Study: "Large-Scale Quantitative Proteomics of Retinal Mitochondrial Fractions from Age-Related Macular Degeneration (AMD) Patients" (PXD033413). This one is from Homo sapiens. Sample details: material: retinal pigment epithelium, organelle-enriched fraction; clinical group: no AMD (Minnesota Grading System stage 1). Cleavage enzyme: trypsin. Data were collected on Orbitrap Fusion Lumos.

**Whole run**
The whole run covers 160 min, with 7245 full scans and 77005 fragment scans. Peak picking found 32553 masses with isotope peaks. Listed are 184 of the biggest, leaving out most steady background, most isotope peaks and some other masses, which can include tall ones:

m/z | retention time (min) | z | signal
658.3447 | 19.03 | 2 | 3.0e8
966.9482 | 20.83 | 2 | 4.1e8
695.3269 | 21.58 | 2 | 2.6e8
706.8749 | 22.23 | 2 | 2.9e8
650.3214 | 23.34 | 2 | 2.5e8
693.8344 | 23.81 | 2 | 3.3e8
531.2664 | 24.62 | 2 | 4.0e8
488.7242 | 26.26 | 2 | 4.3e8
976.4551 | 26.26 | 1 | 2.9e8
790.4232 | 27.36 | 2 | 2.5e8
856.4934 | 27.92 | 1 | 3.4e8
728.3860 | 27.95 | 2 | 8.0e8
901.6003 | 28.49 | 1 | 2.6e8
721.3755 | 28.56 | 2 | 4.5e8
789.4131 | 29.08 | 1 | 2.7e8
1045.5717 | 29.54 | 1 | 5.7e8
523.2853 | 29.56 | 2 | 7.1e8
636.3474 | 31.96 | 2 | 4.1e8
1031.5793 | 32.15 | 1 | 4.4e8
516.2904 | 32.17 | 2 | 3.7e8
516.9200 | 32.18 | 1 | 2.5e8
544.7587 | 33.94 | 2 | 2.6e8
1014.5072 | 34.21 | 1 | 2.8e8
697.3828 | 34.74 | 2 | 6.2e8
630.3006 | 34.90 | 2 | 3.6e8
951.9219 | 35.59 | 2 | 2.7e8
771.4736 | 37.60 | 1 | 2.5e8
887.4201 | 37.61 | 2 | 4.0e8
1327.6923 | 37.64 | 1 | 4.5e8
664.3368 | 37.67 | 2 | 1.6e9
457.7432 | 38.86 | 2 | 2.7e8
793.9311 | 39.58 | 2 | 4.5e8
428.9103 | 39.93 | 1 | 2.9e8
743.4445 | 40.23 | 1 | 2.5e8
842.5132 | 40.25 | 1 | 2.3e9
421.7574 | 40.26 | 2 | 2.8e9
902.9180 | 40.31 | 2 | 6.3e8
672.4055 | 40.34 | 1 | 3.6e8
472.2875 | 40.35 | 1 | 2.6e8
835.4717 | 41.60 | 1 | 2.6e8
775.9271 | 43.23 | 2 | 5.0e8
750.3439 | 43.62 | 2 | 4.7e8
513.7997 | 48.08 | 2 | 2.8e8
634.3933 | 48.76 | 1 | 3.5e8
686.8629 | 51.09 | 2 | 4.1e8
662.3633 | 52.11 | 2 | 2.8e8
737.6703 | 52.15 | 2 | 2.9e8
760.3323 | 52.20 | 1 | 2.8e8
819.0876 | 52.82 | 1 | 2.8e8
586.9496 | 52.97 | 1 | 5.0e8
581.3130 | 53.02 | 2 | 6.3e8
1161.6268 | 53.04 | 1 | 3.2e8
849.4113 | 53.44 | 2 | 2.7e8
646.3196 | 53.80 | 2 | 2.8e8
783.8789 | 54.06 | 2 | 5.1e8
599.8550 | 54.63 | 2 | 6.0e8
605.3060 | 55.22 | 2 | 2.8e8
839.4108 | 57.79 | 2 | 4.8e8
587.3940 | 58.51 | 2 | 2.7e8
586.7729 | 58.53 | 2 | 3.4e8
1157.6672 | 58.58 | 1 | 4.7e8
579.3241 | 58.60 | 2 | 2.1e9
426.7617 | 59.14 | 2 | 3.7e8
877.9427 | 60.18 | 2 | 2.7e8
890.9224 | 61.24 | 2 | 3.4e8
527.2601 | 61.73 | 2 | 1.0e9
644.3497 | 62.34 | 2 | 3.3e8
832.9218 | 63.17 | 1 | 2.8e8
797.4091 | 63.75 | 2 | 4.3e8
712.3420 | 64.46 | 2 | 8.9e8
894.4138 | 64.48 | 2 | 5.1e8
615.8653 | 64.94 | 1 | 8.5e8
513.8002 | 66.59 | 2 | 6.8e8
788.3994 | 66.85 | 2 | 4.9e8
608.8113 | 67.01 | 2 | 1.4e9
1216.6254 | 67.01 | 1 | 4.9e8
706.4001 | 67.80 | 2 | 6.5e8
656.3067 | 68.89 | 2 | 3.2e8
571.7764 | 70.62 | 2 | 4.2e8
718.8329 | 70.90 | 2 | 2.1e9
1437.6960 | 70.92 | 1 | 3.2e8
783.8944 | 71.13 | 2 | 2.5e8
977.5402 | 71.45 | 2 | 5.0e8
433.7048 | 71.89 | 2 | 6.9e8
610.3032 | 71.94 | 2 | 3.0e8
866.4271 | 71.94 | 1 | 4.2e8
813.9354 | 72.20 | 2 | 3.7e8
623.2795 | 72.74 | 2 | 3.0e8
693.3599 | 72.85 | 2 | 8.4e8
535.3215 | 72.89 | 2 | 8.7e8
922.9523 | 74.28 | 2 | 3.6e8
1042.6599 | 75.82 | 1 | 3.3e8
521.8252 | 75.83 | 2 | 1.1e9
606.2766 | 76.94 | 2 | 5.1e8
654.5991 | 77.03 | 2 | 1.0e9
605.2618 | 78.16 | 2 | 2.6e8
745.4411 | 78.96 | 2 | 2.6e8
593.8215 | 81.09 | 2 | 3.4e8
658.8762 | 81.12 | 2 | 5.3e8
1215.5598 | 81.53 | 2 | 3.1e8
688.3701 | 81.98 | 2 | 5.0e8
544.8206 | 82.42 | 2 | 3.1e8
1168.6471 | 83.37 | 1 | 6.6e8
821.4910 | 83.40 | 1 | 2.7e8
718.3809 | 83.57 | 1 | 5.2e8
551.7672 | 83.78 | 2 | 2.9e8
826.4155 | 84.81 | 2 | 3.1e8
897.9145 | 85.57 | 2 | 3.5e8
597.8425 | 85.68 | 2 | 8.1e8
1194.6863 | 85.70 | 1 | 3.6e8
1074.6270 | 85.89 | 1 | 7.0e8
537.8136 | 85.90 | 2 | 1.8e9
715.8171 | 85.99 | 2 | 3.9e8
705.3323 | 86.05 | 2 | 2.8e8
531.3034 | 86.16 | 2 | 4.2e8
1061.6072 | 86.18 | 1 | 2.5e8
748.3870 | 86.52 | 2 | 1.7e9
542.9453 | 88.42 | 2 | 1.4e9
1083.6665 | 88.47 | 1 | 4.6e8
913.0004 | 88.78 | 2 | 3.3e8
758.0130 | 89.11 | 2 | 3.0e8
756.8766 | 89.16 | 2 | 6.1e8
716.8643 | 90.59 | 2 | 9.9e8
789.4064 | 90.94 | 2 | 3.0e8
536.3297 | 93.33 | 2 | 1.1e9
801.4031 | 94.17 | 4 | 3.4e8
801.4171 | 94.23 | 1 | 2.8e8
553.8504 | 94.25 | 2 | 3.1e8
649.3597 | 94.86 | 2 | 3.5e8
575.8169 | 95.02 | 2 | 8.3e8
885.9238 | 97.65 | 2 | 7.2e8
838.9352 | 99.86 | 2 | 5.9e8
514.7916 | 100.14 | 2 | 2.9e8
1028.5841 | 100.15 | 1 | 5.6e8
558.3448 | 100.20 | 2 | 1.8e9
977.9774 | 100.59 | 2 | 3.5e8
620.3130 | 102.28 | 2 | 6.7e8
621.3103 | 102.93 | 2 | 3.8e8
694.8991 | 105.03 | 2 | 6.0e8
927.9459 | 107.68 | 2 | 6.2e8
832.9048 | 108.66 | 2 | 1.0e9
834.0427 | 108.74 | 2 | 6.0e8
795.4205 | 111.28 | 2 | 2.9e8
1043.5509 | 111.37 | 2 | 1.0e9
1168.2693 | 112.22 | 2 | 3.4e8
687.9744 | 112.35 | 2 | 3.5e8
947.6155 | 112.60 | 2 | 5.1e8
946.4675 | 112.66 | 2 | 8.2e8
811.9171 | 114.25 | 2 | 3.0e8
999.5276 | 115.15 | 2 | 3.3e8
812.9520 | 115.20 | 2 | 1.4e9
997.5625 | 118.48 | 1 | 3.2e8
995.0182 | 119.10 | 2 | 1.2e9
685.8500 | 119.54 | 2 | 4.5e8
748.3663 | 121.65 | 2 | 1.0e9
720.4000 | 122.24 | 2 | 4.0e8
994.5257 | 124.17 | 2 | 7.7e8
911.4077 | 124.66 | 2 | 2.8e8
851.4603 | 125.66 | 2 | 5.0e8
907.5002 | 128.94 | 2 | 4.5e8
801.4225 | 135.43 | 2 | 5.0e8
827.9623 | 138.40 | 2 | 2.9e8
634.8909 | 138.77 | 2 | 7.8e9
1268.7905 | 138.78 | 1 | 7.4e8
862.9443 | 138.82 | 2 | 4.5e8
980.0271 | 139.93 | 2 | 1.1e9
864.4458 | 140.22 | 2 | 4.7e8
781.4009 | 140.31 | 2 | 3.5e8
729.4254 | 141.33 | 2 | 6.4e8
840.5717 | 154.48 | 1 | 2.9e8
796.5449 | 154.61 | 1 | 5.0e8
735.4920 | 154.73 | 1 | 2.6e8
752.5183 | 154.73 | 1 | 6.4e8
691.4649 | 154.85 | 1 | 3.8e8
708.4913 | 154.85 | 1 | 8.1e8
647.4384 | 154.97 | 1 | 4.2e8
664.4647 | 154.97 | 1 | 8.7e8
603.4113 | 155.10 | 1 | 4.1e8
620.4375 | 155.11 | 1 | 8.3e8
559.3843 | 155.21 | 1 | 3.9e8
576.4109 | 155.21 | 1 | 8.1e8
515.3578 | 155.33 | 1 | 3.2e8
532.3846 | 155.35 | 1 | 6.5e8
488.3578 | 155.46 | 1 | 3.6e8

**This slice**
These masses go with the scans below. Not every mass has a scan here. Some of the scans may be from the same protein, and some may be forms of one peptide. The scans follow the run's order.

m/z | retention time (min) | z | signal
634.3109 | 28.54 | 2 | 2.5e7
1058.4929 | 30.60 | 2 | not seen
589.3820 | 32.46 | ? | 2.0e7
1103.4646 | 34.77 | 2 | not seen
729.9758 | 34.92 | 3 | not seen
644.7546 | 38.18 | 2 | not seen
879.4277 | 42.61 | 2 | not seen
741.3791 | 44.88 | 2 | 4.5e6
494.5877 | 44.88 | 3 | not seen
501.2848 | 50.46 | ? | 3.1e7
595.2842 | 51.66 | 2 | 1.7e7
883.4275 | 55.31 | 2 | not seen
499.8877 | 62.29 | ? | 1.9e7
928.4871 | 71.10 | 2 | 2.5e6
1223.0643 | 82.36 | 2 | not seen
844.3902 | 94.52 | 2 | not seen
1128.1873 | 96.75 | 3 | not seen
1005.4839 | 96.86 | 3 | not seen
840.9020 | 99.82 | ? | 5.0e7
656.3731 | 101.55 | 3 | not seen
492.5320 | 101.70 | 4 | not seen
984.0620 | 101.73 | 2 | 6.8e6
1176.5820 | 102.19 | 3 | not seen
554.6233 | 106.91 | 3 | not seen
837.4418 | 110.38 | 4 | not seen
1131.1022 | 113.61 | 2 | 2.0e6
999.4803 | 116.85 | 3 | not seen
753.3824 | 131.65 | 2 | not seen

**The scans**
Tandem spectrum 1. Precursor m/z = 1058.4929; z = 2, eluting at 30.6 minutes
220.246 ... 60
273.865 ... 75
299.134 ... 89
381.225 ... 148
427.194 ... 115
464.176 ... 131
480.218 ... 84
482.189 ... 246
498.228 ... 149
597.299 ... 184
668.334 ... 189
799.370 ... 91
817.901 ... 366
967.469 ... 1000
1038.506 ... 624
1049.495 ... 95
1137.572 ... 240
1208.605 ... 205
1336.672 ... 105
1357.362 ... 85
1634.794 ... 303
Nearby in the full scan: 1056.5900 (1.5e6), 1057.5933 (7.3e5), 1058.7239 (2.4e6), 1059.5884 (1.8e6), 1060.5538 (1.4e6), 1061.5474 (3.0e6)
Fragment annotation: y8 at 799.370; y10 +PA at 967.469; y11 +A at 1038.506; y12 +V at 1137.572; y13 +A at 1208.605; y15 +GA at 1336.672; y19 at 1634.794; y19²⁺ at 817.901; b5 at 482.189; b5-H2O at 464.176; parent-H2O²⁺ at 1049.495; int PGGS at 299.134; int PGGSGA at 427.194
Hits:
1) [-17.0265]-QPDGTPGGSGAAVAPAAGQGSHSR (confidence 0.90)
Source protein: Polypeptide N-acetylgalactosaminyltransferase 10 (GALNT10, Q86SR1)

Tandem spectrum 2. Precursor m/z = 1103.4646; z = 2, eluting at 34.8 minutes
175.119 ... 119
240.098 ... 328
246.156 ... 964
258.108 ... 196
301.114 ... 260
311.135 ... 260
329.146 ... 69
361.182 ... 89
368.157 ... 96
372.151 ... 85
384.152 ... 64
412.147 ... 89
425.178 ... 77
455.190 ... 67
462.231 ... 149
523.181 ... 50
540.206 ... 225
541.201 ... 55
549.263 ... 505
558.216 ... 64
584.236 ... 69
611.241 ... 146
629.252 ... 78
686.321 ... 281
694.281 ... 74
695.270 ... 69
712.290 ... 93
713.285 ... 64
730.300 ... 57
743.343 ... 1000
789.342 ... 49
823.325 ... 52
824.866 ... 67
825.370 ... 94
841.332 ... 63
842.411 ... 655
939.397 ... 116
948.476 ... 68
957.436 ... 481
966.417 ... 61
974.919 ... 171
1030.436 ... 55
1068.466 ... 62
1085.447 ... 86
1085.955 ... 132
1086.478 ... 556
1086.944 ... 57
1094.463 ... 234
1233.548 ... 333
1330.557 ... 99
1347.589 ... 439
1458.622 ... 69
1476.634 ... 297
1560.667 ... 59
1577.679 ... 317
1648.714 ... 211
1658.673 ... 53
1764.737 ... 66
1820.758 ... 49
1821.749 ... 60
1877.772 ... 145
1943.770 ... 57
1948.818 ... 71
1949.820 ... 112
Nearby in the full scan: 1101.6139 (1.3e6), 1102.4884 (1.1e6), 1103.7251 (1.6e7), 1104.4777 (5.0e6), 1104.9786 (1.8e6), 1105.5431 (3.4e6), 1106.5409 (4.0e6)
Fragment annotation: y1 +R at 175.119; y2 +A at 246.156; y3 +D at 361.182; y4 +T at 462.231; y5 +S at 549.263; y6 +H at 686.321; y7 +G at 743.343; y8 +V at 842.411; y9 +D at 957.436; y10 +E at 1086.478; y11 +F at 1233.548; y12 +N at 1347.589; y13 +E at 1476.634; y14 +T at 1577.679; y14²⁺ at 789.342; y15 +A at 1648.714; y15²⁺ at 824.866; y17 +GD at 1820.758; y18 +G at 1877.772; y18²⁺ at 939.397; y19 +A at 1948.818; y19²⁺ at 974.919; b2 +EQ at 258.108; b3 +A at 329.146; b6 +GGD at 558.216; b7 +A at 629.252; b8 +T at 730.300; y10-H2O at 1068.466; y12-NH3 at 1330.557; y13-H2O at 1458.622; y14-NH3 at 1560.667; y20-NH3²⁺ at 1030.436; b2-H2O at 240.098; b3-H2O at 311.135; b4-H2O at 368.157; b5-H2O at 425.178; b6-H2O at 540.206; b7-H2O at 611.241; b8-H2O at 712.290; b9-H2O at 841.332; parent-H2O²⁺ at 1094.463; int AGGD at 301.114; y15²⁺ 13C at 825.370; y17 13C at 1821.749; y19 13C at 1949.820
Hits:
1) EQAGGDATENFEDVGHSTDAR (confidence 0.99)
Source protein: Cytochrome b5 (CYB5A, P00167)

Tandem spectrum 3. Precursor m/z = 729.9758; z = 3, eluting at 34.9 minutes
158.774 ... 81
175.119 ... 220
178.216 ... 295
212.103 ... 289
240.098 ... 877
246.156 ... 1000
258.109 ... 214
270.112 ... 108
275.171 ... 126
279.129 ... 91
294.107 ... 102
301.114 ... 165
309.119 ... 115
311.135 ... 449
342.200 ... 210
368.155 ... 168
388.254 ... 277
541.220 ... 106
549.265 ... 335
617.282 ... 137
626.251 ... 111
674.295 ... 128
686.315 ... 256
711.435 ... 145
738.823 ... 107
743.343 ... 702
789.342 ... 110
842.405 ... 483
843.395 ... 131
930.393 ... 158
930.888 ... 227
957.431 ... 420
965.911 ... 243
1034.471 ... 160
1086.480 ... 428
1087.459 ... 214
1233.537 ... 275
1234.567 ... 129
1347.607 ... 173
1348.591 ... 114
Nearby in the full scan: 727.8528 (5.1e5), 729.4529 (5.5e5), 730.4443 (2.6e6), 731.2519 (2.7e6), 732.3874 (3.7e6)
Fragment annotation: no assignments
Hits: no confident match

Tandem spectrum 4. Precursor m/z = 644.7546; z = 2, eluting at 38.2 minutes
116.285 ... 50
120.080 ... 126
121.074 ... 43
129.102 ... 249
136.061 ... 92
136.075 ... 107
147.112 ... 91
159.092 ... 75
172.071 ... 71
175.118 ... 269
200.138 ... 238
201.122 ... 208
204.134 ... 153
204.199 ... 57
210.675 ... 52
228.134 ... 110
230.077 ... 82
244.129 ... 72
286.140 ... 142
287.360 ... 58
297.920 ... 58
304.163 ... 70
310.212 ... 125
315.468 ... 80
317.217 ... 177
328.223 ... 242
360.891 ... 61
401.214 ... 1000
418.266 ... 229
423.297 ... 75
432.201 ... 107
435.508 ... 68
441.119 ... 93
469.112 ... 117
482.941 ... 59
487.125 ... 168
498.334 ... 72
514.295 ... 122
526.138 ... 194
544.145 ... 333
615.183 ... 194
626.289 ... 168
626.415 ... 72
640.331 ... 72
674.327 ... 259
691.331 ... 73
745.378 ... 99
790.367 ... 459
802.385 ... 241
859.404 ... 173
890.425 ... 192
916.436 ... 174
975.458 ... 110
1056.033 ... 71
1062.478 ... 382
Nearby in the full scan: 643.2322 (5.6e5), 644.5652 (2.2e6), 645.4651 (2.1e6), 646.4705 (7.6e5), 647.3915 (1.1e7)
Fragment annotation: y1 +R at 175.118; y2 +E at 304.163; y3 +P at 401.214; y4 +I at 514.295; y5 +C[+57.0215] at 674.327; y6 +A at 745.378; y7 +G at 802.385; y8 +G at 859.404; y9 +G at 916.436; b6 at 487.125; b7 +G at 544.145; b8 +A at 615.183; b6-H2O at 469.112; b7-H2O at 526.138; int GGG at 172.071; int GGD at 230.077
Hits:
1) C[+39.9949]GGDGGGAC[+57.0215]IPER (confidence 0.70)
Source protein: Low-density lipoprotein receptor-related protein 8 (LRP8, Q14114), if the peptide is right

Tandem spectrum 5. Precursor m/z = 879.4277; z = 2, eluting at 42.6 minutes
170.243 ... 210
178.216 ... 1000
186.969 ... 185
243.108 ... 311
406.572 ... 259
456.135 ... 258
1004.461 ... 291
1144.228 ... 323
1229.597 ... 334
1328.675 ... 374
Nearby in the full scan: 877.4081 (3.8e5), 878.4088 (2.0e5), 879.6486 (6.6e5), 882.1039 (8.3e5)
Fragment annotation: y10 at 1229.597; y11 +V at 1328.675; b2 +NQ at 243.108
Hits:
1) NQWVNLNEPEEEKK picked at isotope +1 (confidence 0.60)
Source protein: Protein transport protein Sec16A (SEC16A, O15027), if the peptide is right

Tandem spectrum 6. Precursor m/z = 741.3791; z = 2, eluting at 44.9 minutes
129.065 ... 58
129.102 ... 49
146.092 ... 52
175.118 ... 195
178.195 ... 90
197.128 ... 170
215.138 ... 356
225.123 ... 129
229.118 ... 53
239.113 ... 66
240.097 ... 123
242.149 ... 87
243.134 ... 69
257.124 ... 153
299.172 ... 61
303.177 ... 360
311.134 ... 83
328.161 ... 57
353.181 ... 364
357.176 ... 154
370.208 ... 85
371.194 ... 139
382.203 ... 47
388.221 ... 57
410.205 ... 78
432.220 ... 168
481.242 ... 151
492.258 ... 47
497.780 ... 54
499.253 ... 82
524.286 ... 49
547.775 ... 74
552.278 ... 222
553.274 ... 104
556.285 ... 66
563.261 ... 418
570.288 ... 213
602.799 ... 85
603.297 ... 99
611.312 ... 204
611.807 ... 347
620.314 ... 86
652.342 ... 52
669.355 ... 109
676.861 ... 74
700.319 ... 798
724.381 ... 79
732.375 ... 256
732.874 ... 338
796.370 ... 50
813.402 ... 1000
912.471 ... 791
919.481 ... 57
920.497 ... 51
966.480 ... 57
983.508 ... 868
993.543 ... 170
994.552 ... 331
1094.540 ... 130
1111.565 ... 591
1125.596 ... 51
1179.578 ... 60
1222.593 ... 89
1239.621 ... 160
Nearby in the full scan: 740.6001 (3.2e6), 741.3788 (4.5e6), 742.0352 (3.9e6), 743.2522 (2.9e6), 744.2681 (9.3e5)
Fragment annotation: y1 +R at 175.118; y2 +Q at 303.177; y3 +E at 432.220; y4 +M at 563.261; y5 +H at 700.319; y6 +L at 813.402; y7 +V at 912.471; y8 +A at 983.508; y8²⁺ at 492.258; y9 +Q at 1111.565; y9²⁺ at 556.285; y10 +Q at 1239.621; y10²⁺ at 620.314; y11²⁺ +L at 676.861; b2 +EL at 243.134; b3 +Q at 371.194; b4 +Q at 499.253; b5 +A at 570.288; b6 +V at 669.355; b10 at 1179.578; y6-NH3 at 796.370; y8-NH3 at 966.480; y9-NH3 at 1094.540; y9-NH3²⁺ at 547.775; y10-NH3 at 1222.593; y10-H2O²⁺ at 611.312; y10-NH3²⁺ at 611.807; b2-H2O at 225.123; b3-H2O at 353.181; b4-H2O at 481.242; b5-H2O at 552.278; a2 at 215.138; parent-H2O²⁺ at 732.375; parent-NH3²⁺ at 732.874; int LQ at 242.149; int QQ at 257.124; int QAV at 299.172; int QQA at 328.161; int LQQ at 370.208
Hits:
1) ELQQAVLHMEQR (confidence 0.99)
Source protein: Nucleobindin-1 (NUCB1, Q02818)

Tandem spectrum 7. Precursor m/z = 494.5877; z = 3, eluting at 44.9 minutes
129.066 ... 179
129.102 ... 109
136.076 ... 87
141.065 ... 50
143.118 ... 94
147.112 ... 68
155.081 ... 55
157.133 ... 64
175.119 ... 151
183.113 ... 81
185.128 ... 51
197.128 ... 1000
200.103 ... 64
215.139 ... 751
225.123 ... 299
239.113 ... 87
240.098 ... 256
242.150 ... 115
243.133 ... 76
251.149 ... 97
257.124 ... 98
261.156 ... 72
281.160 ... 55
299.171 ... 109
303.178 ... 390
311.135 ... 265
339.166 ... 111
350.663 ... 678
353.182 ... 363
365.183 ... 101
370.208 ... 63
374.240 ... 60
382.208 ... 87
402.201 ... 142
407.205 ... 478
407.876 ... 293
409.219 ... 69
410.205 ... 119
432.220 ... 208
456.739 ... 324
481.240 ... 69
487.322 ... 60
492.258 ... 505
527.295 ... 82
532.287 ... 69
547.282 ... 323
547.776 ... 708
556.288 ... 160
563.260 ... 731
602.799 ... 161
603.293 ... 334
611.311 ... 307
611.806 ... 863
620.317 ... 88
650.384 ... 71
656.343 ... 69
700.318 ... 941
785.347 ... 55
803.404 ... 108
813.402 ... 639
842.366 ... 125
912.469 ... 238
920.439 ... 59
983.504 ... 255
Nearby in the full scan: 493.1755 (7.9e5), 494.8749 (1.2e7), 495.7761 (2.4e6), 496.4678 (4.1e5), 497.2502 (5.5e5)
Same neutral mass as scan 6, at another charge and at about the same time. Recurring here: scan 6's y4, y5, y6, y7, y8, y8²⁺, y9²⁺ and y10²⁺.
Fragment annotation: y1 +R at 175.119; y2 +Q at 303.178; y3 +E at 432.220; y4 +M at 563.260; y5 +H at 700.318; y5²⁺ at 350.663; y6 +L at 813.402; y6²⁺ at 407.205; y7 +V at 912.469; y7²⁺ at 456.739; y8 +A at 983.504; y8²⁺ at 492.258; y9²⁺ +Q at 556.288; y10²⁺ +Q at 620.317; b2 +EL at 243.133; y9-H2O²⁺ at 547.282; y9-NH3²⁺ at 547.776; y10-H2O²⁺ at 611.311; y10-NH3²⁺ at 611.806; b2-H2O at 225.123; b3-H2O at 353.182; b4-H2O at 481.240; a2 at 215.139; int QA at 200.103; int LQ at 242.150; int LH at 251.149; int QQ at 257.124; int QAV at 299.171; int LQQ at 370.208
Hits:
1) ELQQAVLHMEQR (confidence 0.99)
Source protein: Nucleobindin-1 (NUCB1, Q02818)

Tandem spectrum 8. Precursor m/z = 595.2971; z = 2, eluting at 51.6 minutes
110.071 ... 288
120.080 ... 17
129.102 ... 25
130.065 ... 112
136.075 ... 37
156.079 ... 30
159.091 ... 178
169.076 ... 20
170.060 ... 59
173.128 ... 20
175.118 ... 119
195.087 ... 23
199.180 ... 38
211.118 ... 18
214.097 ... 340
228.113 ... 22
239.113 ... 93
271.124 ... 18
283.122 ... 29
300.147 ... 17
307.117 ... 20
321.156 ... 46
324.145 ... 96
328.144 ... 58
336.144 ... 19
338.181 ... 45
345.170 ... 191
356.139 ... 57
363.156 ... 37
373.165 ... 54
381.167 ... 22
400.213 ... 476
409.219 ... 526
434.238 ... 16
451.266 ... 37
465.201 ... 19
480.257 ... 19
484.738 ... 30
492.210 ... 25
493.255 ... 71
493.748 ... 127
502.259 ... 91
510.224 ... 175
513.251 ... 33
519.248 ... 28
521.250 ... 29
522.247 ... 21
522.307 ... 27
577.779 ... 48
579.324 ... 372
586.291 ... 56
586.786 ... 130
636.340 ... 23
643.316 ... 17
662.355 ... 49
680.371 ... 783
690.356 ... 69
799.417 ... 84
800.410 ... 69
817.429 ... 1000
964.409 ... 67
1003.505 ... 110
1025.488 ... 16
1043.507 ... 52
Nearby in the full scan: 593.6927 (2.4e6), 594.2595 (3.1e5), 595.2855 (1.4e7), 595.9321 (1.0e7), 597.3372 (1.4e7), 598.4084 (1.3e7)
Fragment annotation: y1 +R at 175.118; y2 +Y at 338.181; y3 +L at 451.266; y4 +A at 522.307; y5 +G at 579.324; y6 +T at 680.371; y7 +H at 817.429; y7²⁺ at 409.219; y8 +W at 1003.505; y8²⁺ at 502.259; b2 +WW at 373.165; b3 +H at 510.224; y2-NH3 at 321.156; y3-NH3 at 434.238; y6-H2O at 662.355; y7-H2O at 799.417; y7-NH3 at 800.410; y7-H2O²⁺ at 400.213; y8-H2O²⁺ at 493.255; y8-NH3²⁺ at 493.748; b3-H2O at 492.210; a2 at 345.170; parent-H2O²⁺ at 586.291; parent-NH3²⁺ at 586.786; int HT-CO at 211.118; int HT at 239.113; int WH at 324.145; imm H at 110.071; imm Y at 136.075; imm W at 159.091
Hits:
1) WWHTGALYR (confidence 0.99)
Source protein: Amino acid transporter heavy chain SLC3A2 (SLC3A2, P08195)

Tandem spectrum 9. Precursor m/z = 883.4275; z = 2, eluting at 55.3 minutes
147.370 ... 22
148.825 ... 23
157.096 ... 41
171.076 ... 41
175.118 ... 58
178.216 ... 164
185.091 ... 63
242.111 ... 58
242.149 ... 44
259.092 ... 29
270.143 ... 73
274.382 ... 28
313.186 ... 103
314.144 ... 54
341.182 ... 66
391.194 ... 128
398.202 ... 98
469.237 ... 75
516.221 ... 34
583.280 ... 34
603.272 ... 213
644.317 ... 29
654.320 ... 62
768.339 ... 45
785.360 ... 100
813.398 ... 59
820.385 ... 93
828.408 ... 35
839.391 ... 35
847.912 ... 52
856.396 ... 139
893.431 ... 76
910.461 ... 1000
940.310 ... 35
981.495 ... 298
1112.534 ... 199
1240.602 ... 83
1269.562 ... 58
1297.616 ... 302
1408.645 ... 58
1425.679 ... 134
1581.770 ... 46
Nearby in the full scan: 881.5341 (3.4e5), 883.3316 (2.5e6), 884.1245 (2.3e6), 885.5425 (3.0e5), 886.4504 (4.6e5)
Fragment annotation: y1 +R at 175.118; y3 +SE at 391.194; y5 +PD at 603.272; y7 +PL at 813.398; y8 +P at 910.461; y9 +A at 981.495; y10 +M at 1112.534; y11 +Q at 1240.602; y12 +G at 1297.616; y13 +Q at 1425.679; y15 +GV at 1581.770; y16²⁺ +P[+15.9949] at 847.912; b2 +AP[+15.9949] at 185.091; b3 +G at 242.111; b4 +V at 341.182; b5 +Q at 469.237; b7 +GQ at 654.320; b8 +M at 785.360; b9 +A at 856.396; y8-NH3 at 893.431; y13-NH3 at 1408.645; y16-NH3²⁺ at 839.391; b8-NH3 at 768.339; a2 at 157.096; a4 at 313.186; int P[+15.9949]G at 171.076; int P[+15.9949]GV at 270.143; int QGQ at 314.144; int P[+15.9949]GVQ at 398.202; int P[+15.9949]GVQGQ at 583.280
Hits:
1) AP[+15.9949]GVQGQMAPPLPDSER (confidence 0.99)
Source protein: Solute carrier family 38 member 10 (SLC38A10, Q9HBR0)

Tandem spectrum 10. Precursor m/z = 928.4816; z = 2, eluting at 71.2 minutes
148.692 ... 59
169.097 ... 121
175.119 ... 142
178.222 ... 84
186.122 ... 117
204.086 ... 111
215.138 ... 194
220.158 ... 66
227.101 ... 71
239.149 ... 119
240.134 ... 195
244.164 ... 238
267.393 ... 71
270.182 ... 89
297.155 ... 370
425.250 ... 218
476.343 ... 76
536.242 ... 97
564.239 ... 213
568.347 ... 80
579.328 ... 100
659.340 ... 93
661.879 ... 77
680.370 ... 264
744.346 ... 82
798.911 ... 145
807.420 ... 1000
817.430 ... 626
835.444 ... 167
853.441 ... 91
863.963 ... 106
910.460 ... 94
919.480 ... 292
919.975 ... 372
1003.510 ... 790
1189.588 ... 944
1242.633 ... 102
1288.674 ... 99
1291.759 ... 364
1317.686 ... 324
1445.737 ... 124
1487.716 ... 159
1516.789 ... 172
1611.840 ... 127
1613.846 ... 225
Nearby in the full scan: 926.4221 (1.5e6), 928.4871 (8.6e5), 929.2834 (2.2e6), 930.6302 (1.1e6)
Against scan 8, the neutral mass is about 666.37 Da heavier. Recurring here: scan 8's y1, y5, y6, y7 and y8.
Fragment annotation: y1 +R at 175.119; y5 at 579.328; y6 +T at 680.370; y7 +H at 817.430; y8 +W at 1003.510; y9 +W at 1189.588; y10 +K at 1317.686; y10²⁺ at 659.340; y11 +Q at 1445.737; y12 +A at 1516.789; y13 +P at 1613.846; y13²⁺ at 807.420; y14²⁺ +L at 863.963; y13-NH3²⁺ at 798.911; b7-H2O at 835.444; a2 at 215.138; parent-H2O²⁺ at 919.480; parent-NH3²⁺ at 919.975; int PA at 169.097; int PAQ at 297.155; int PAQK at 425.250
Hits:
1) ELPAQKWWHTGALYR (confidence 0.99)
Source protein: Amino acid transporter heavy chain SLC3A2 (SLC3A2, P08195)

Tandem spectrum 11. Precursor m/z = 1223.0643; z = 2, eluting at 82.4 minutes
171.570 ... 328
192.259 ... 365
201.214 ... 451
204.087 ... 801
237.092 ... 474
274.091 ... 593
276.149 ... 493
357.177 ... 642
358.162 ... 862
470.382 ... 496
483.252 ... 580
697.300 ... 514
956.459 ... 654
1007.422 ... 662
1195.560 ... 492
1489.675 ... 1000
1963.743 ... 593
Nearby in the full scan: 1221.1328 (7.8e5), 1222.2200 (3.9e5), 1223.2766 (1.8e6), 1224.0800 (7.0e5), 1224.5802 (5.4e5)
Fragment annotation: y2 +MS at 237.092; y11 at 1007.422; y15 at 1489.675; b3 +EVE at 358.162; b8 at 956.459; b6-NH3 at 697.300; int ELN at 357.177
Hits:
1) EVELNELEPEKQPMNAASGAAMS (confidence 0.60)
Source protein: Amino acid transporter heavy chain SLC3A2 (SLC3A2, P08195), if the peptide is right

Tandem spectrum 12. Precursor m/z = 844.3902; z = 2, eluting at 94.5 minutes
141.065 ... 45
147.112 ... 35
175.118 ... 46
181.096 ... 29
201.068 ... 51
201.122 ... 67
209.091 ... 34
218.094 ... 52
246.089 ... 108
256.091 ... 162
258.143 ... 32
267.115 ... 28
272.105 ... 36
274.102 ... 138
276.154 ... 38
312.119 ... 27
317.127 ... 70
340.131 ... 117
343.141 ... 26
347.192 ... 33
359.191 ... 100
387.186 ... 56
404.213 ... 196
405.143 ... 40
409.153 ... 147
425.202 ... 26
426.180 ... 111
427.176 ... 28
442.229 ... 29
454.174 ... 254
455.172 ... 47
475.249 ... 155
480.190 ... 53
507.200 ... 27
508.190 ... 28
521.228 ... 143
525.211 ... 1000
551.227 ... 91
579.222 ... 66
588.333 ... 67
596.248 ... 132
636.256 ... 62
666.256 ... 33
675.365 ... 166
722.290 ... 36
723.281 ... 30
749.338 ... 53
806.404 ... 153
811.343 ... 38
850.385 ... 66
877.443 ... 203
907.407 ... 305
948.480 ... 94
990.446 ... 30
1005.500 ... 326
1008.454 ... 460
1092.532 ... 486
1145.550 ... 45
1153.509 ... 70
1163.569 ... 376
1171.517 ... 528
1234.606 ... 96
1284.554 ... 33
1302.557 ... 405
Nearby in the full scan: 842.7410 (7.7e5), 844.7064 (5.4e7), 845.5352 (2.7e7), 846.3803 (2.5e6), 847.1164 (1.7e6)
Fragment annotation: y1 +K at 147.112; y2 +E at 276.154; y3 +A at 347.192; y4 +G at 404.213; y5 +A at 475.249; y6 +L at 588.333; y7 +S at 675.365; y8 +M at 806.404; y9 +A at 877.443; y10 +A at 948.480; y11 +G at 1005.500; y12 +S at 1092.532; y13 +A at 1163.569; y14 +A at 1234.606; b2 +[-17.0265]-QP at 209.091; b3 +M at 340.131; b4 +N at 454.174; b5 +A at 525.211; b6 +A at 596.248; b9 +SGA at 811.343; y2-H2O at 258.143; y4-NH3 at 387.186; y13-H2O at 1145.550; b5-H2O at 507.200; b5-NH3 at 508.190; b6-NH3 at 579.222; b7-NH3 at 666.256; b8-H2O at 722.290; b8-NH3 at 723.281; a2 at 181.096; a4 at 426.180; int SL at 201.122; int MN-CO at 218.094; int MN at 246.089; int MNA at 317.127; int PMN at 343.141
Hits:
1) [-17.0265]-QPMNAASGAAMSLAGAEK (confidence 0.99)
Source protein: Amino acid transporter heavy chain SLC3A2 (SLC3A2, P08195)
Likely interfering peptide: GTDIMYTGTLDC[+57.0215]WR [z=2] - y1 at 175.118; b3 at 274.102; y3 at 521.228; y4 at 636.256; y5 at 749.338; y6 at 850.385; y7 at 907.407; y8 at 1008.454; y9 at 1171.517; y10 at 1302.557

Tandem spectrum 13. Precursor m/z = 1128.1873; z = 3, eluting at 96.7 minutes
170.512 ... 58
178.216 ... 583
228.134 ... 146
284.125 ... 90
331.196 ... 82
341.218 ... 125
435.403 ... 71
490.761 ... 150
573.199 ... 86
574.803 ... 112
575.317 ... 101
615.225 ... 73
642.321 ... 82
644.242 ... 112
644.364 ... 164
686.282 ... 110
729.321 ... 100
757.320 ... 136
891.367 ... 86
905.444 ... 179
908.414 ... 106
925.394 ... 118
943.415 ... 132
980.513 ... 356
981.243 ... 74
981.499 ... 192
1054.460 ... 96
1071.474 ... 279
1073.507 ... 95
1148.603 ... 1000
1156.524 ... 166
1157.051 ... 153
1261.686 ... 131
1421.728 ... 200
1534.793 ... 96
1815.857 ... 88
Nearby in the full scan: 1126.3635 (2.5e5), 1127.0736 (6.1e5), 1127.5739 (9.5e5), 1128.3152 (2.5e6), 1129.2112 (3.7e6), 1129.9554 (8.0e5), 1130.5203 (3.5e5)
Fragment annotation: y3 +SPK at 331.196; y6 +SSH at 642.321; y9 +PQI at 980.513; y9²⁺ at 490.761; y11 +PA at 1148.603; y11²⁺ at 574.803; y12 +L at 1261.686; y13 +C[+57.0215] at 1421.728; y14 +L at 1534.793; y21²⁺ at 1156.524; b3 +APD at 284.125; b6 +AC[+57.0215]E at 644.242; b7 +L at 757.320; b9 +SV at 943.415; b10 +Q at 1071.474; y16-NH3²⁺ at 905.444; b9-H2O at 925.394; b10-NH3 at 1054.460; a7 at 729.321; int VQ at 228.134; int PDAC[+57.0215]E at 573.199; int PDAC[+57.0215]EL at 686.282
Hits:
1) APDAC[+57.0215]ELSVQPNGGC[+57.0215]EYLC[+57.0215]LPAPQISSHSPK (confidence 0.90)
Source protein: Low-density lipoprotein receptor-related protein 8 (LRP8, Q14114)

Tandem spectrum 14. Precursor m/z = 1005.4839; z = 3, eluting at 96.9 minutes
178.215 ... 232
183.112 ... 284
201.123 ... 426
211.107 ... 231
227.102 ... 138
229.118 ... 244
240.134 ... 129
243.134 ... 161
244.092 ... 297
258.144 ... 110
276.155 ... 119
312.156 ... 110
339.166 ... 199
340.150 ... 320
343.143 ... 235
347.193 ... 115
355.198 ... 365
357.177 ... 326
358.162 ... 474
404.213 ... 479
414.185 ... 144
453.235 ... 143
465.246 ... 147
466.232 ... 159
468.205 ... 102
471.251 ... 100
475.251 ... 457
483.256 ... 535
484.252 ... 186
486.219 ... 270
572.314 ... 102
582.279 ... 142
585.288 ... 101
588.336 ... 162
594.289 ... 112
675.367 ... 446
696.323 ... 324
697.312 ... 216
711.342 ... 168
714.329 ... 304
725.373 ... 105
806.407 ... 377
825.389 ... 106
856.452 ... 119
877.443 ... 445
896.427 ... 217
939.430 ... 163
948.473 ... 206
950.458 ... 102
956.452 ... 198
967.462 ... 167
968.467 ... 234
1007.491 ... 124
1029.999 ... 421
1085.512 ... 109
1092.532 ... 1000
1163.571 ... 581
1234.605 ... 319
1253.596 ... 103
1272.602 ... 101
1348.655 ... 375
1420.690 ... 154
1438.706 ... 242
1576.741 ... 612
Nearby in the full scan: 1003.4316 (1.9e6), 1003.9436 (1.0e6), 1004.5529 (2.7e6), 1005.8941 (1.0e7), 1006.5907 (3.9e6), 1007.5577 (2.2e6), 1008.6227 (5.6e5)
Relative to scan 12, the neutral mass is about 1326.66 Da heavier. Shared peaks include scan 12's y6, y7, y8, y9, y10, y12, y13 and y14.
Fragment annotation: y2 +EK at 276.155; y3 +A at 347.193; y4 +G at 404.213; y5 +A at 475.251; y6 +L at 588.336; y7 +S at 675.367; y8 +M at 806.407; y9 +A at 877.443; y10 +A at 948.473; y12 +SG at 1092.532; y13 +A at 1163.571; y14 +A at 1234.605; y15 +N at 1348.655; y17 +PM at 1576.741; y21²⁺ at 1029.999; y25²⁺ at 1272.602; b2 +EV at 229.118; b3 +E at 358.162; b4 +L at 471.251; b5 +N at 585.288; b6 +E at 714.329; b8 +LE at 956.452; b12 at 1438.706; y2-H2O at 258.144; y10-NH3²⁺ at 466.232; y22-H2O²⁺ at 1085.512; b2-H2O at 211.107; b3-H2O at 340.150; b4-H2O at 453.235; b6-H2O at 696.323; b6-NH3 at 697.312; b8-NH3 at 939.430; b12-H2O at 1420.690; b12-NH3²⁺ at 711.342; b14-NH3²⁺ at 825.389; a2 at 201.123; int EP at 227.102; int EL at 243.134; int NE at 244.092; int ELN-H2O at 339.166; int PMN at 343.143; int PEK at 355.198; int ELN at 357.177; int PEKQ at 483.256; int ELNE at 486.219
Hits:
1) EVELNELEPEKQPMNAASGAAMSLAGAEK (confidence 0.99)
Source protein: Amino acid transporter heavy chain SLC3A2 (SLC3A2, P08195)

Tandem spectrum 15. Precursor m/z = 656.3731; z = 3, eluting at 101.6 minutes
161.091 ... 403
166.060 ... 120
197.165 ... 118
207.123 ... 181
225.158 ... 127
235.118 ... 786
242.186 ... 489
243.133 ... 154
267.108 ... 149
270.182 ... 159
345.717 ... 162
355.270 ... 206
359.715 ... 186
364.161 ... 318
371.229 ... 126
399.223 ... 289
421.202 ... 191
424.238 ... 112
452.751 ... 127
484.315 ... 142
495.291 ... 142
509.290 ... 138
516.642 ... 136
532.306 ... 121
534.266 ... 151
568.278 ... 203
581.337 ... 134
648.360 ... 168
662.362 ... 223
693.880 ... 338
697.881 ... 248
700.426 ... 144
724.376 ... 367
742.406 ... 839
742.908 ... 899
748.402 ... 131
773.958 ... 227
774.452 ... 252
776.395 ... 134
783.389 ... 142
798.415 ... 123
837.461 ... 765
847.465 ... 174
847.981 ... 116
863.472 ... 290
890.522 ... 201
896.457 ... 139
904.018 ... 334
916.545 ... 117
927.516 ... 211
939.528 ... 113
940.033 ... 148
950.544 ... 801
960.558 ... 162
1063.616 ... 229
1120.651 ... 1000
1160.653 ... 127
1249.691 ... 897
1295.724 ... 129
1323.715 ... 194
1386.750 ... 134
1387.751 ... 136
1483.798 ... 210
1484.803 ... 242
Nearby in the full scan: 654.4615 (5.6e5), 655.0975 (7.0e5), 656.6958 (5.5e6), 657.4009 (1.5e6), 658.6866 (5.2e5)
Fragment annotation: y2 +AA at 161.091; y4 +PY at 421.202; y5 +F at 568.278; y6 +R at 724.376; y7 +L at 837.461; y8 +L at 950.544; y10 +GL at 1120.651; y11 +E at 1249.691; y12 +H at 1386.750; y12²⁺ at 693.880; y13 +P at 1483.798; y13²⁺ at 742.406; y15²⁺ +LE at 863.472; y16²⁺ +K at 927.516; b2 +LK at 242.186; b3 +L at 355.270; b4 +E at 484.315; b6²⁺ +PH at 359.715; b7 +E at 847.465; b7²⁺ at 424.238; b8²⁺ +G at 452.751; b9²⁺ +L at 509.290; b12²⁺ +LLR at 700.426; b13²⁺ +F at 773.958; b15²⁺ +PY at 904.018; b16²⁺ +A at 939.528; y14-NH3²⁺ at 798.415; b2-NH3 at 225.158; int PH-CO at 207.123; int PH at 235.118; int LE at 243.133; int HE at 267.108; int EPH at 364.161; int KLE at 371.229; int PHEGL at 534.266; y13²⁺ 13C at 742.908; b16²⁺ 13C at 940.033; y12 13C at 1387.751; y13 13C at 1484.803
Hits:
1) LKLEPHEGLLLRFPYAA (confidence 0.99)
Source protein: Amino acid transporter heavy chain SLC3A2 (SLC3A2, P08195)

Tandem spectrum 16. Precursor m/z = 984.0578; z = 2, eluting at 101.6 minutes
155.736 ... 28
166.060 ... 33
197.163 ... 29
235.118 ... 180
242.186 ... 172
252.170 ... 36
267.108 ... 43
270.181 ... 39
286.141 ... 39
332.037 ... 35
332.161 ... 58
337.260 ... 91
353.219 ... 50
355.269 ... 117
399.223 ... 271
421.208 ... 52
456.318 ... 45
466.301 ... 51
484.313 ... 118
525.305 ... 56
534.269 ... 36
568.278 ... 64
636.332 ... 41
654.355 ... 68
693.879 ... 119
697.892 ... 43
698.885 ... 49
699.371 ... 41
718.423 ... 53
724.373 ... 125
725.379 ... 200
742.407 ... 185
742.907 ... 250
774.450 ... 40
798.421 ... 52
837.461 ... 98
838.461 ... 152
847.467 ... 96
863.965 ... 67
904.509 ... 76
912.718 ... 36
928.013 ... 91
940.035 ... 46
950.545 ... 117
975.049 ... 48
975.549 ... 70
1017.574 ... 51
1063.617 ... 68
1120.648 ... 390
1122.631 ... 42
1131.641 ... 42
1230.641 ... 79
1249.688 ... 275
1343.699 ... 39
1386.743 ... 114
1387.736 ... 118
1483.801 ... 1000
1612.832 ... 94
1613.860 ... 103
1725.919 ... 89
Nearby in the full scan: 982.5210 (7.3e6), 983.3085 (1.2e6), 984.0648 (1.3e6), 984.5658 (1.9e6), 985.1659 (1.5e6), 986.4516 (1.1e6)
The same neutral mass as scan 15, in a different charge state and at about the same time. Shared peaks include scan 15's y7, y8, y10, y11, y12, y12²⁺, y13 and y13²⁺.
Fragment annotation: y4 at 421.208; y5 +F at 568.278; y6 +R at 724.373; y7 +L at 837.461; y8 +L at 950.545; y9 +L at 1063.617; y10 +G at 1120.648; y11 +E at 1249.688; y12 +H at 1386.743; y12²⁺ at 693.879; y13 +P at 1483.801; y13²⁺ at 742.407; y14 +E at 1612.832; y15 +L at 1725.919; b2 +LK at 242.186; b3 +L at 355.269; b4 +E at 484.313; b6 +PH at 718.423; b7 +E at 847.467; b9 +GL at 1017.574; y14-NH3²⁺ at 798.421; b3-H2O at 337.260; b4-H2O at 466.301; a4 at 456.318; parent-H2O²⁺ at 975.049; parent-NH3²⁺ at 975.549; int PH at 235.118; int HE at 267.108; int PYA at 332.161; int PHEGL at 534.269; y13²⁺ 13C at 742.907; y12 13C at 1387.736
Hits:
1) LKLEPHEGLLLRFPYAA (confidence 0.99)
Source protein: Amino acid transporter heavy chain SLC3A2 (SLC3A2, P08195)

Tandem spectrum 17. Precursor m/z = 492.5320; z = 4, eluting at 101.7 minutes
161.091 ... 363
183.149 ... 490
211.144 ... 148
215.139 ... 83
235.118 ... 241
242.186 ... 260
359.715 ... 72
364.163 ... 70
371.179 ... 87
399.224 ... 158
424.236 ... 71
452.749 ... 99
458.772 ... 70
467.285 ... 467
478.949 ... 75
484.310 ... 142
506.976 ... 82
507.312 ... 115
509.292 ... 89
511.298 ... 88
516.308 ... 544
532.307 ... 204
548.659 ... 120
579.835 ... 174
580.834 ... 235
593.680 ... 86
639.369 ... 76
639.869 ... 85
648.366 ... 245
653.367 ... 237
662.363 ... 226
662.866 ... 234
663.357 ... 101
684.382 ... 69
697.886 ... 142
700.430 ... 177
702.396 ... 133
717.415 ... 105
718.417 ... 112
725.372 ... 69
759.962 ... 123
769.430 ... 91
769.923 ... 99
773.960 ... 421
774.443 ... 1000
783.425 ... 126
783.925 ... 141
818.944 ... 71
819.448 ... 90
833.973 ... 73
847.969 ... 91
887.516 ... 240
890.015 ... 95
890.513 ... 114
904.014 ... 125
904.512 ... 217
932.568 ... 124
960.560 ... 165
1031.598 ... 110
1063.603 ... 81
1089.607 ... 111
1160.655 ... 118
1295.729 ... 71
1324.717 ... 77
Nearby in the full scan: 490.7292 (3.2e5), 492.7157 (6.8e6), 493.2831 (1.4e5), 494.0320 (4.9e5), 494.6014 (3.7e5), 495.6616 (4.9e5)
Same neutral mass as scan 15, at another charge and at about the same time. Recurring here: that scan's b6²⁺, b7²⁺, b8²⁺, b9²⁺, b12²⁺, b13²⁺, b15²⁺ and y2.
Fragment annotation: y2 +AA at 161.091; b2 +LK at 242.186; b4 +LE at 484.310; b6 +PH at 718.417; b6²⁺ at 359.715; b7²⁺ +E at 424.236; b8²⁺ +G at 452.749; b9²⁺ +L at 509.292; b12²⁺ +LLR at 700.430; b12³⁺ at 467.285; b13²⁺ +F at 773.960; b13³⁺ at 516.308; b14³⁺ +P at 548.659; b15²⁺ +Y at 904.014; int EPH at 364.163; b15²⁺ 13C at 904.512
Hits:
1) LKLEPHEGLLLRFPYAA (confidence 0.99)
Source protein: Amino acid transporter heavy chain SLC3A2 (SLC3A2, P08195)

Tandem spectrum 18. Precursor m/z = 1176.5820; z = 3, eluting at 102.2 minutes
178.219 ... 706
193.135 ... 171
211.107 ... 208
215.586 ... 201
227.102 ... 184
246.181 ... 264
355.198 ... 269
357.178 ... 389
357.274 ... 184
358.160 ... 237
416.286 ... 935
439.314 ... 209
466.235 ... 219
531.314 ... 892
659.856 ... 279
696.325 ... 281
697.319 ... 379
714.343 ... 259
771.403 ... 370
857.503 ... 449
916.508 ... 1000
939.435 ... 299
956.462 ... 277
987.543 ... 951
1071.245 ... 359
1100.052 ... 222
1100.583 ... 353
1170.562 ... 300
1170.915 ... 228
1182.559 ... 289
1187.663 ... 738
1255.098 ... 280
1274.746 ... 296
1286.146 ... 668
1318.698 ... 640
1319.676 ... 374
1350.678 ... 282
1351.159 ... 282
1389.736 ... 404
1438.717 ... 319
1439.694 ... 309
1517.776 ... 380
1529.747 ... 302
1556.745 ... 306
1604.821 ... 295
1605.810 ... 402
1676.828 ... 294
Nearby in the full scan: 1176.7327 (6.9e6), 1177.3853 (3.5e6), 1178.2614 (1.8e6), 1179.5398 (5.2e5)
Fragment annotation: y2 +VK at 246.181; y4 +GL at 416.286; y5 +N[+0.9840] at 531.314; y9 at 916.508; y10 +A at 987.543; y12 +SL at 1187.663; y13 +M at 1318.698; y13²⁺ at 659.856; y14 +A at 1389.736; y16 +GA at 1517.776; y17 +S at 1604.821; y26²⁺ at 1286.146; y27²⁺ +E at 1350.678; b3 +EVE at 358.160; b6 +LNE at 714.343; b8 +LE at 956.462; b10 +PE at 1182.559; b12 +KQ at 1438.717; b22²⁺ at 1170.562; y23-H2O²⁺ at 1100.052; b2-H2O at 211.107; b6-H2O at 696.325; b8-NH3 at 939.435; int EP at 227.102; int PEK at 355.198; int ELN at 357.178
Hits:
1) EVELNELEPEKQPMNAASGAAMSLAGAEKN[+0.9840]GLVK picked at isotope +1 (confidence 0.90)
Source protein: Amino acid transporter heavy chain SLC3A2 (SLC3A2, P08195)

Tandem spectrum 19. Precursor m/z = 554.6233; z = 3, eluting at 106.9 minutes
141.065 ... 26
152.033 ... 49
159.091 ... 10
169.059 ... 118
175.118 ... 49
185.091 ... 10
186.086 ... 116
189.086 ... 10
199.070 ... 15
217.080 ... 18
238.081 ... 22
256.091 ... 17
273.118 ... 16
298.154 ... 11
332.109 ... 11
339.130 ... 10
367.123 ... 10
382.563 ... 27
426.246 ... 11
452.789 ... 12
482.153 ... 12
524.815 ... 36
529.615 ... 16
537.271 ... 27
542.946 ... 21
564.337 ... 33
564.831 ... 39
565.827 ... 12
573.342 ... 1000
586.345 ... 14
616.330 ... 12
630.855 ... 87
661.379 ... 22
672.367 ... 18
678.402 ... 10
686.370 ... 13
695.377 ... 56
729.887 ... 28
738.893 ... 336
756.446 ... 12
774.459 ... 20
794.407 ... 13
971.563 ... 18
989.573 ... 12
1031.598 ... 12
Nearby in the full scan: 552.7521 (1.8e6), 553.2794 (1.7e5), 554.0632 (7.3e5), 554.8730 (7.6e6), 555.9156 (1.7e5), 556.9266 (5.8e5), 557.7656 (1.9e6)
Fragment annotation: y1 +R at 175.118; y5 at 678.402; y7²⁺ +LL at 452.789; y9²⁺ +GS at 524.815; y10²⁺ +P at 573.342; y11²⁺ +D at 630.855; y12²⁺ +E at 695.377; y13²⁺ +S at 738.893; b2 +GQ at 186.086; b3 +S at 273.118; y5-NH3 at 661.379; y6-NH3 at 774.459; y9-NH3 at 1031.598; y10-H2O²⁺ at 564.337; y10-NH3²⁺ at 564.831; y12-H2O²⁺ at 686.370; y13-H2O²⁺ at 729.887; y14-NH3²⁺ at 794.407; b2-NH3 at 169.059; b3-NH3 at 256.091; int SE-CO at 189.086; int SE-H2O at 199.070; int SE at 217.080; int SED at 332.109
Hits:
1) GQSEDPGSLLSLFRR (confidence 0.99)
Source protein: Amino acid transporter heavy chain SLC3A2 (SLC3A2, P08195)

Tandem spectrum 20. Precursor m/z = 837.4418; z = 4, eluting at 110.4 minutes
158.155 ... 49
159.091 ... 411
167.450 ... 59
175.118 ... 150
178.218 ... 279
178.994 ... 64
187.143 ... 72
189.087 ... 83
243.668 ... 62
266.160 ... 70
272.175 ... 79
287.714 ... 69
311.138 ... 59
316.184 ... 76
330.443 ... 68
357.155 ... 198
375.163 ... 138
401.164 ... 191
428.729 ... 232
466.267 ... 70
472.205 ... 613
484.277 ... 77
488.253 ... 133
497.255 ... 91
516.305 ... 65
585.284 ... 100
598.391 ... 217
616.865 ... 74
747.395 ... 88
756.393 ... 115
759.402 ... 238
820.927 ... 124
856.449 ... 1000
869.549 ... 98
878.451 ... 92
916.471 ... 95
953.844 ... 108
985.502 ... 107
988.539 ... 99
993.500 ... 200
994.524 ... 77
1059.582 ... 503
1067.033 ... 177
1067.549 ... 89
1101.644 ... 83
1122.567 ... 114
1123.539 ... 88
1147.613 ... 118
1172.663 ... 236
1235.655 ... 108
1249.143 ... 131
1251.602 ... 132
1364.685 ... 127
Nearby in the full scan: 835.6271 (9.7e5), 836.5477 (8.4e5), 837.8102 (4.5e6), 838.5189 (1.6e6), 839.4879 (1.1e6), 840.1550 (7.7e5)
Fragment annotation: y1 +R at 175.118; y4 +EVL at 516.305; y7 +GGE at 759.402; y8 +P at 856.449; y8²⁺ at 428.729; y9 +H at 993.500; y9²⁺ at 497.255; y10 +E at 1122.567; y11 +E at 1251.602; y12 +L at 1364.685; y13²⁺ +F at 756.393; y22³⁺ at 878.451; y24³⁺ +IL at 953.844; b2 +ST at 189.087; b3 +W at 375.163; b4 +L at 488.253; b8 at 988.539; b12²⁺ at 747.395; b3-H2O at 357.155; int HK at 266.160; imm W at 159.091
Hits:
1) STWLILHHKVYDLTKFLEEHPGGEEVLR (confidence 0.99)
Source protein: Cytochrome b5 (CYB5A, P00167)

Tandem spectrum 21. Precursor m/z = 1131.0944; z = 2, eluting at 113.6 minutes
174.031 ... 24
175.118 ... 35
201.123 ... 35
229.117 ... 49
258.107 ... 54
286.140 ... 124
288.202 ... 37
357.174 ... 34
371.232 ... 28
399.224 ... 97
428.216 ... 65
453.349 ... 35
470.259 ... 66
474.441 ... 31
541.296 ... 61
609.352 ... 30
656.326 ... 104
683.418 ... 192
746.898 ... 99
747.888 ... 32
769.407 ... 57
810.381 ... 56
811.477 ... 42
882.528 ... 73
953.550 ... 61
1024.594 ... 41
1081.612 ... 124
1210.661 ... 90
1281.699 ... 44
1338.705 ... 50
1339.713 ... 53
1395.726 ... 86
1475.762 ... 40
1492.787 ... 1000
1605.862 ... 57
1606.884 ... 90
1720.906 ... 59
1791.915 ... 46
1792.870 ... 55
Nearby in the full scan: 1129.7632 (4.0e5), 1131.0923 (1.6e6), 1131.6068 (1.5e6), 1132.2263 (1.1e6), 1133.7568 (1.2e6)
Fragment annotation: y1 +R at 175.118; y2 +L at 288.202; y6 at 683.418; y7 +Q at 811.477; y8 +A at 882.528; y9 +A at 953.550; y10 +A at 1024.594; y11 +G at 1081.612; y12 +E at 1210.661; y13 +A at 1281.699; y14 +G at 1338.705; y15 +G at 1395.726; y16 +P at 1492.787; y16²⁺ at 746.898; y17 +L at 1605.862; y18 +D at 1720.906; y19 +A at 1791.915; b2 +DL at 229.117; b3 +G at 286.140; b4 +L at 399.224; b5 +A at 470.259; b6 +A at 541.296; b7 +D at 656.326; b8 +L at 769.407; y16-NH3 at 1475.762; a2 at 201.123; int AAD at 258.107; y14 13C at 1339.713
Hits:
1) DLGLAADLPGGAEGAAAQPQAVLR (confidence 0.99)
Source protein: Solute carrier family 38 member 10 (SLC38A10, Q9HBR0)

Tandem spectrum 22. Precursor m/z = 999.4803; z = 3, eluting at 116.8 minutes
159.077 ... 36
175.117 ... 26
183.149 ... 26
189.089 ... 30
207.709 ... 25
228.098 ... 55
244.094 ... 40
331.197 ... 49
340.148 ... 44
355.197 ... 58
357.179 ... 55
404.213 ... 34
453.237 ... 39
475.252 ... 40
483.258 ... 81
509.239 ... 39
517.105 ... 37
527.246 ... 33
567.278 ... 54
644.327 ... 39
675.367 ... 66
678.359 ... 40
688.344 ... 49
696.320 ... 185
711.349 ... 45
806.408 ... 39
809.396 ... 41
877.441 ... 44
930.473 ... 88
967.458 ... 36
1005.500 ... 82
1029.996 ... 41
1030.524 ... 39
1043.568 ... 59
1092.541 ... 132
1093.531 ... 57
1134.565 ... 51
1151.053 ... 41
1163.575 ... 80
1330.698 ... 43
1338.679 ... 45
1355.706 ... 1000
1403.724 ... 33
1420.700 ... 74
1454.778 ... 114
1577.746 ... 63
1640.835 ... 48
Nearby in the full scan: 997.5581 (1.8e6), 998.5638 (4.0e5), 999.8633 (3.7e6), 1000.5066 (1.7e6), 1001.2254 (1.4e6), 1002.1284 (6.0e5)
Compared with scan 14, this peptide measures about 18.01 Da lighter. Recurring here: that scan's y4, y5, y7, y8, y9, y12, y13 and y21²⁺. Moved by the same mass: that scan's b3 to 340.148, b4 to 453.237, b5 to 567.278, b6 to 696.320, b12 to 1420.700.
Fragment annotation: y4 at 404.213; y5 +A at 475.252; y7 +SL at 675.367; y8 +M at 806.408; y9 +A at 877.441; y11 +GA at 1005.500; y12 +S at 1092.541; y13 +A at 1163.575; y21²⁺ at 1029.996; y23²⁺ +LE at 1151.053; b3 +[-18.0106]-EVE at 340.148; b4 +L at 453.237; b5 +N at 567.278; b6 +E at 696.320; b7 +L at 809.396; b12 at 1420.700; y10-H2O at 930.473; int PEK at 355.197; int ELN at 357.179; int PEKQ at 483.258; int PEKQPM at 711.349
Hits:
1) [-18.0106]-EVELNELEPEKQPMNAASGAAMSLAGAEK (confidence 0.75)
Source protein: Amino acid transporter heavy chain SLC3A2 (SLC3A2, P08195), if the peptide is right

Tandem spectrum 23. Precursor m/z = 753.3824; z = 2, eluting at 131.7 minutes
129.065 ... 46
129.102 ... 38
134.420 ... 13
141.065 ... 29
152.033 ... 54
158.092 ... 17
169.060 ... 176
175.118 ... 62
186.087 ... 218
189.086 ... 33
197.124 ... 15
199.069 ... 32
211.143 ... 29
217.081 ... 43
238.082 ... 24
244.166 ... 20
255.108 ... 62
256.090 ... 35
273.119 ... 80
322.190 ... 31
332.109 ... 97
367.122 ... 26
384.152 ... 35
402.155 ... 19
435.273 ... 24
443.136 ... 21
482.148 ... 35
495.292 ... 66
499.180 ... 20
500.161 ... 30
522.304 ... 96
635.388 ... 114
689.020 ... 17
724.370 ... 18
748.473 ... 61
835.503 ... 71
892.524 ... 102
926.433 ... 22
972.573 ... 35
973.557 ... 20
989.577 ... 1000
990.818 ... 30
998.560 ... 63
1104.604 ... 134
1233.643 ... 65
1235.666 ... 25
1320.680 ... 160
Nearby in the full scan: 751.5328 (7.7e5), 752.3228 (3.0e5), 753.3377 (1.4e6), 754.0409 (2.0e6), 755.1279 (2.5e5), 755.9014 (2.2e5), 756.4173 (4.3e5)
Compared with scan 19, the neutral mass is about 156.10 Da lighter. Recurring here: scan 19's b2, b3 and y1. Shifted by that mass, divided by the ion's charge: that scan's y5 to 522.304 (y4 here), y10²⁺ to 495.292 (y9²⁺ here).
Fragment annotation: y1 +R at 175.118; y2 +F at 322.190; y3 +L at 435.273; y4 +S at 522.304; y5 +L at 635.388; y6 +L at 748.473; y7 +S at 835.503; y8 +G at 892.524; y9 +P at 989.577; y9²⁺ at 495.292; y10 +D at 1104.604; y11 +E at 1233.643; y12 +S at 1320.680; b2 +GQ at 186.087; b3 +S at 273.119; b2-NH3 at 169.060; b3-H2O at 255.108; b3-NH3 at 256.090; b4-H2O at 384.152; b5-H2O at 499.180; b5-NH3 at 500.161; a2 at 158.092; int SE-CO at 189.086; int SE-H2O at 199.069; int SE at 217.081; int SED at 332.109
Hits:
1) GQSEDPGSLLSLFR (confidence 0.99)
Source protein: Amino acid transporter heavy chain SLC3A2 (SLC3A2, P08195)

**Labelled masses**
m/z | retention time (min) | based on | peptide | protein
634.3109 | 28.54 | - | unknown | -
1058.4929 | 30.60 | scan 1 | [-17.0265]-QPDGTPGGSGAAVAPAAGQGSHSR | GALNT10
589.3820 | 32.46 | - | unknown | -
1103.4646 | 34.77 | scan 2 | EQAGGDATENFEDVGHSTDAR | CYB5A
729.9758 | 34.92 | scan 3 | unknown | -
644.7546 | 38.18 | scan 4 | C[+39.9949]GGDGGGAC[+57.0215]IPER (uncertain) | LRP8, if the peptide is right
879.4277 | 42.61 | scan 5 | NQWVNLNEPEEEKK picked at isotope +1 (uncertain) | SEC16A, if the peptide is right
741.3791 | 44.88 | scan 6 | ELQQAVLHMEQR | NUCB1
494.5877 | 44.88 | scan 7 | ELQQAVLHMEQR | NUCB1
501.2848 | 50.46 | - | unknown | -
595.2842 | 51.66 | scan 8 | WWHTGALYR | SLC3A2
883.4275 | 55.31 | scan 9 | AP[+15.9949]GVQGQMAPPLPDSER | SLC38A10
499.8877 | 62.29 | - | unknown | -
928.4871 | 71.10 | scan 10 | ELPAQKWWHTGALYR | SLC3A2
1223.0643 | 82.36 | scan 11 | EVELNELEPEKQPMNAASGAAMS (uncertain) | SLC3A2, if the peptide is right
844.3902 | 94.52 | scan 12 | [-17.0265]-QPMNAASGAAMSLAGAEK | SLC3A2
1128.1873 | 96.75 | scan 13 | APDAC[+57.0215]ELSVQPNGGC[+57.0215]EYLC[+57.0215]LPAPQISSHSPK | LRP8
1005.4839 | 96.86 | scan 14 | EVELNELEPEKQPMNAASGAAMSLAGAEK | SLC3A2
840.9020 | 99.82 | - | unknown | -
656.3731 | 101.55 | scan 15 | LKLEPHEGLLLRFPYAA | SLC3A2
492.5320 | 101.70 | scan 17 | LKLEPHEGLLLRFPYAA | SLC3A2
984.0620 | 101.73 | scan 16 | LKLEPHEGLLLRFPYAA | SLC3A2
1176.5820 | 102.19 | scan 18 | EVELNELEPEKQPMNAASGAAMSLAGAEKN[+0.9840]GLVK picked at isotope +1 | SLC3A2
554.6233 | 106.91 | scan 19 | GQSEDPGSLLSLFRR | SLC3A2
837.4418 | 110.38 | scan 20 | STWLILHHKVYDLTKFLEEHPGGEEVLR | CYB5A
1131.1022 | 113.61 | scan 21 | DLGLAADLPGGAEGAAAQPQAVLR | SLC38A10
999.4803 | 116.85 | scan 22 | [-18.0106]-EVELNELEPEKQPMNAASGAAMSLAGAEK (uncertain) | SLC3A2, if the peptide is right
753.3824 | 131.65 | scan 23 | GQSEDPGSLLSLFR | SLC3A2

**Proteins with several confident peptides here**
- Scans 2 and 20: 2 peptides of Cytochrome b5 (CYB5A, P00167). These scans cover residues 25-73 of its 134 residues.
- Scans 8, 10, 12, 14, 15, 16, 17, 18, 19 and 23: 8 peptides of Amino acid transporter heavy chain SLC3A2 (SLC3A2, P08195). These scans cover residues 112-145, 212-226, 511-525 and 614-630 of its 630 residues. Scans 11 and 22 may belong here too.
- Scans 9 and 21: 2 peptides of Solute carrier family 38 member 10 (SLC38A10, Q9HBR0). These scans cover residues 531-547 and 934-957 of its 1119 residues.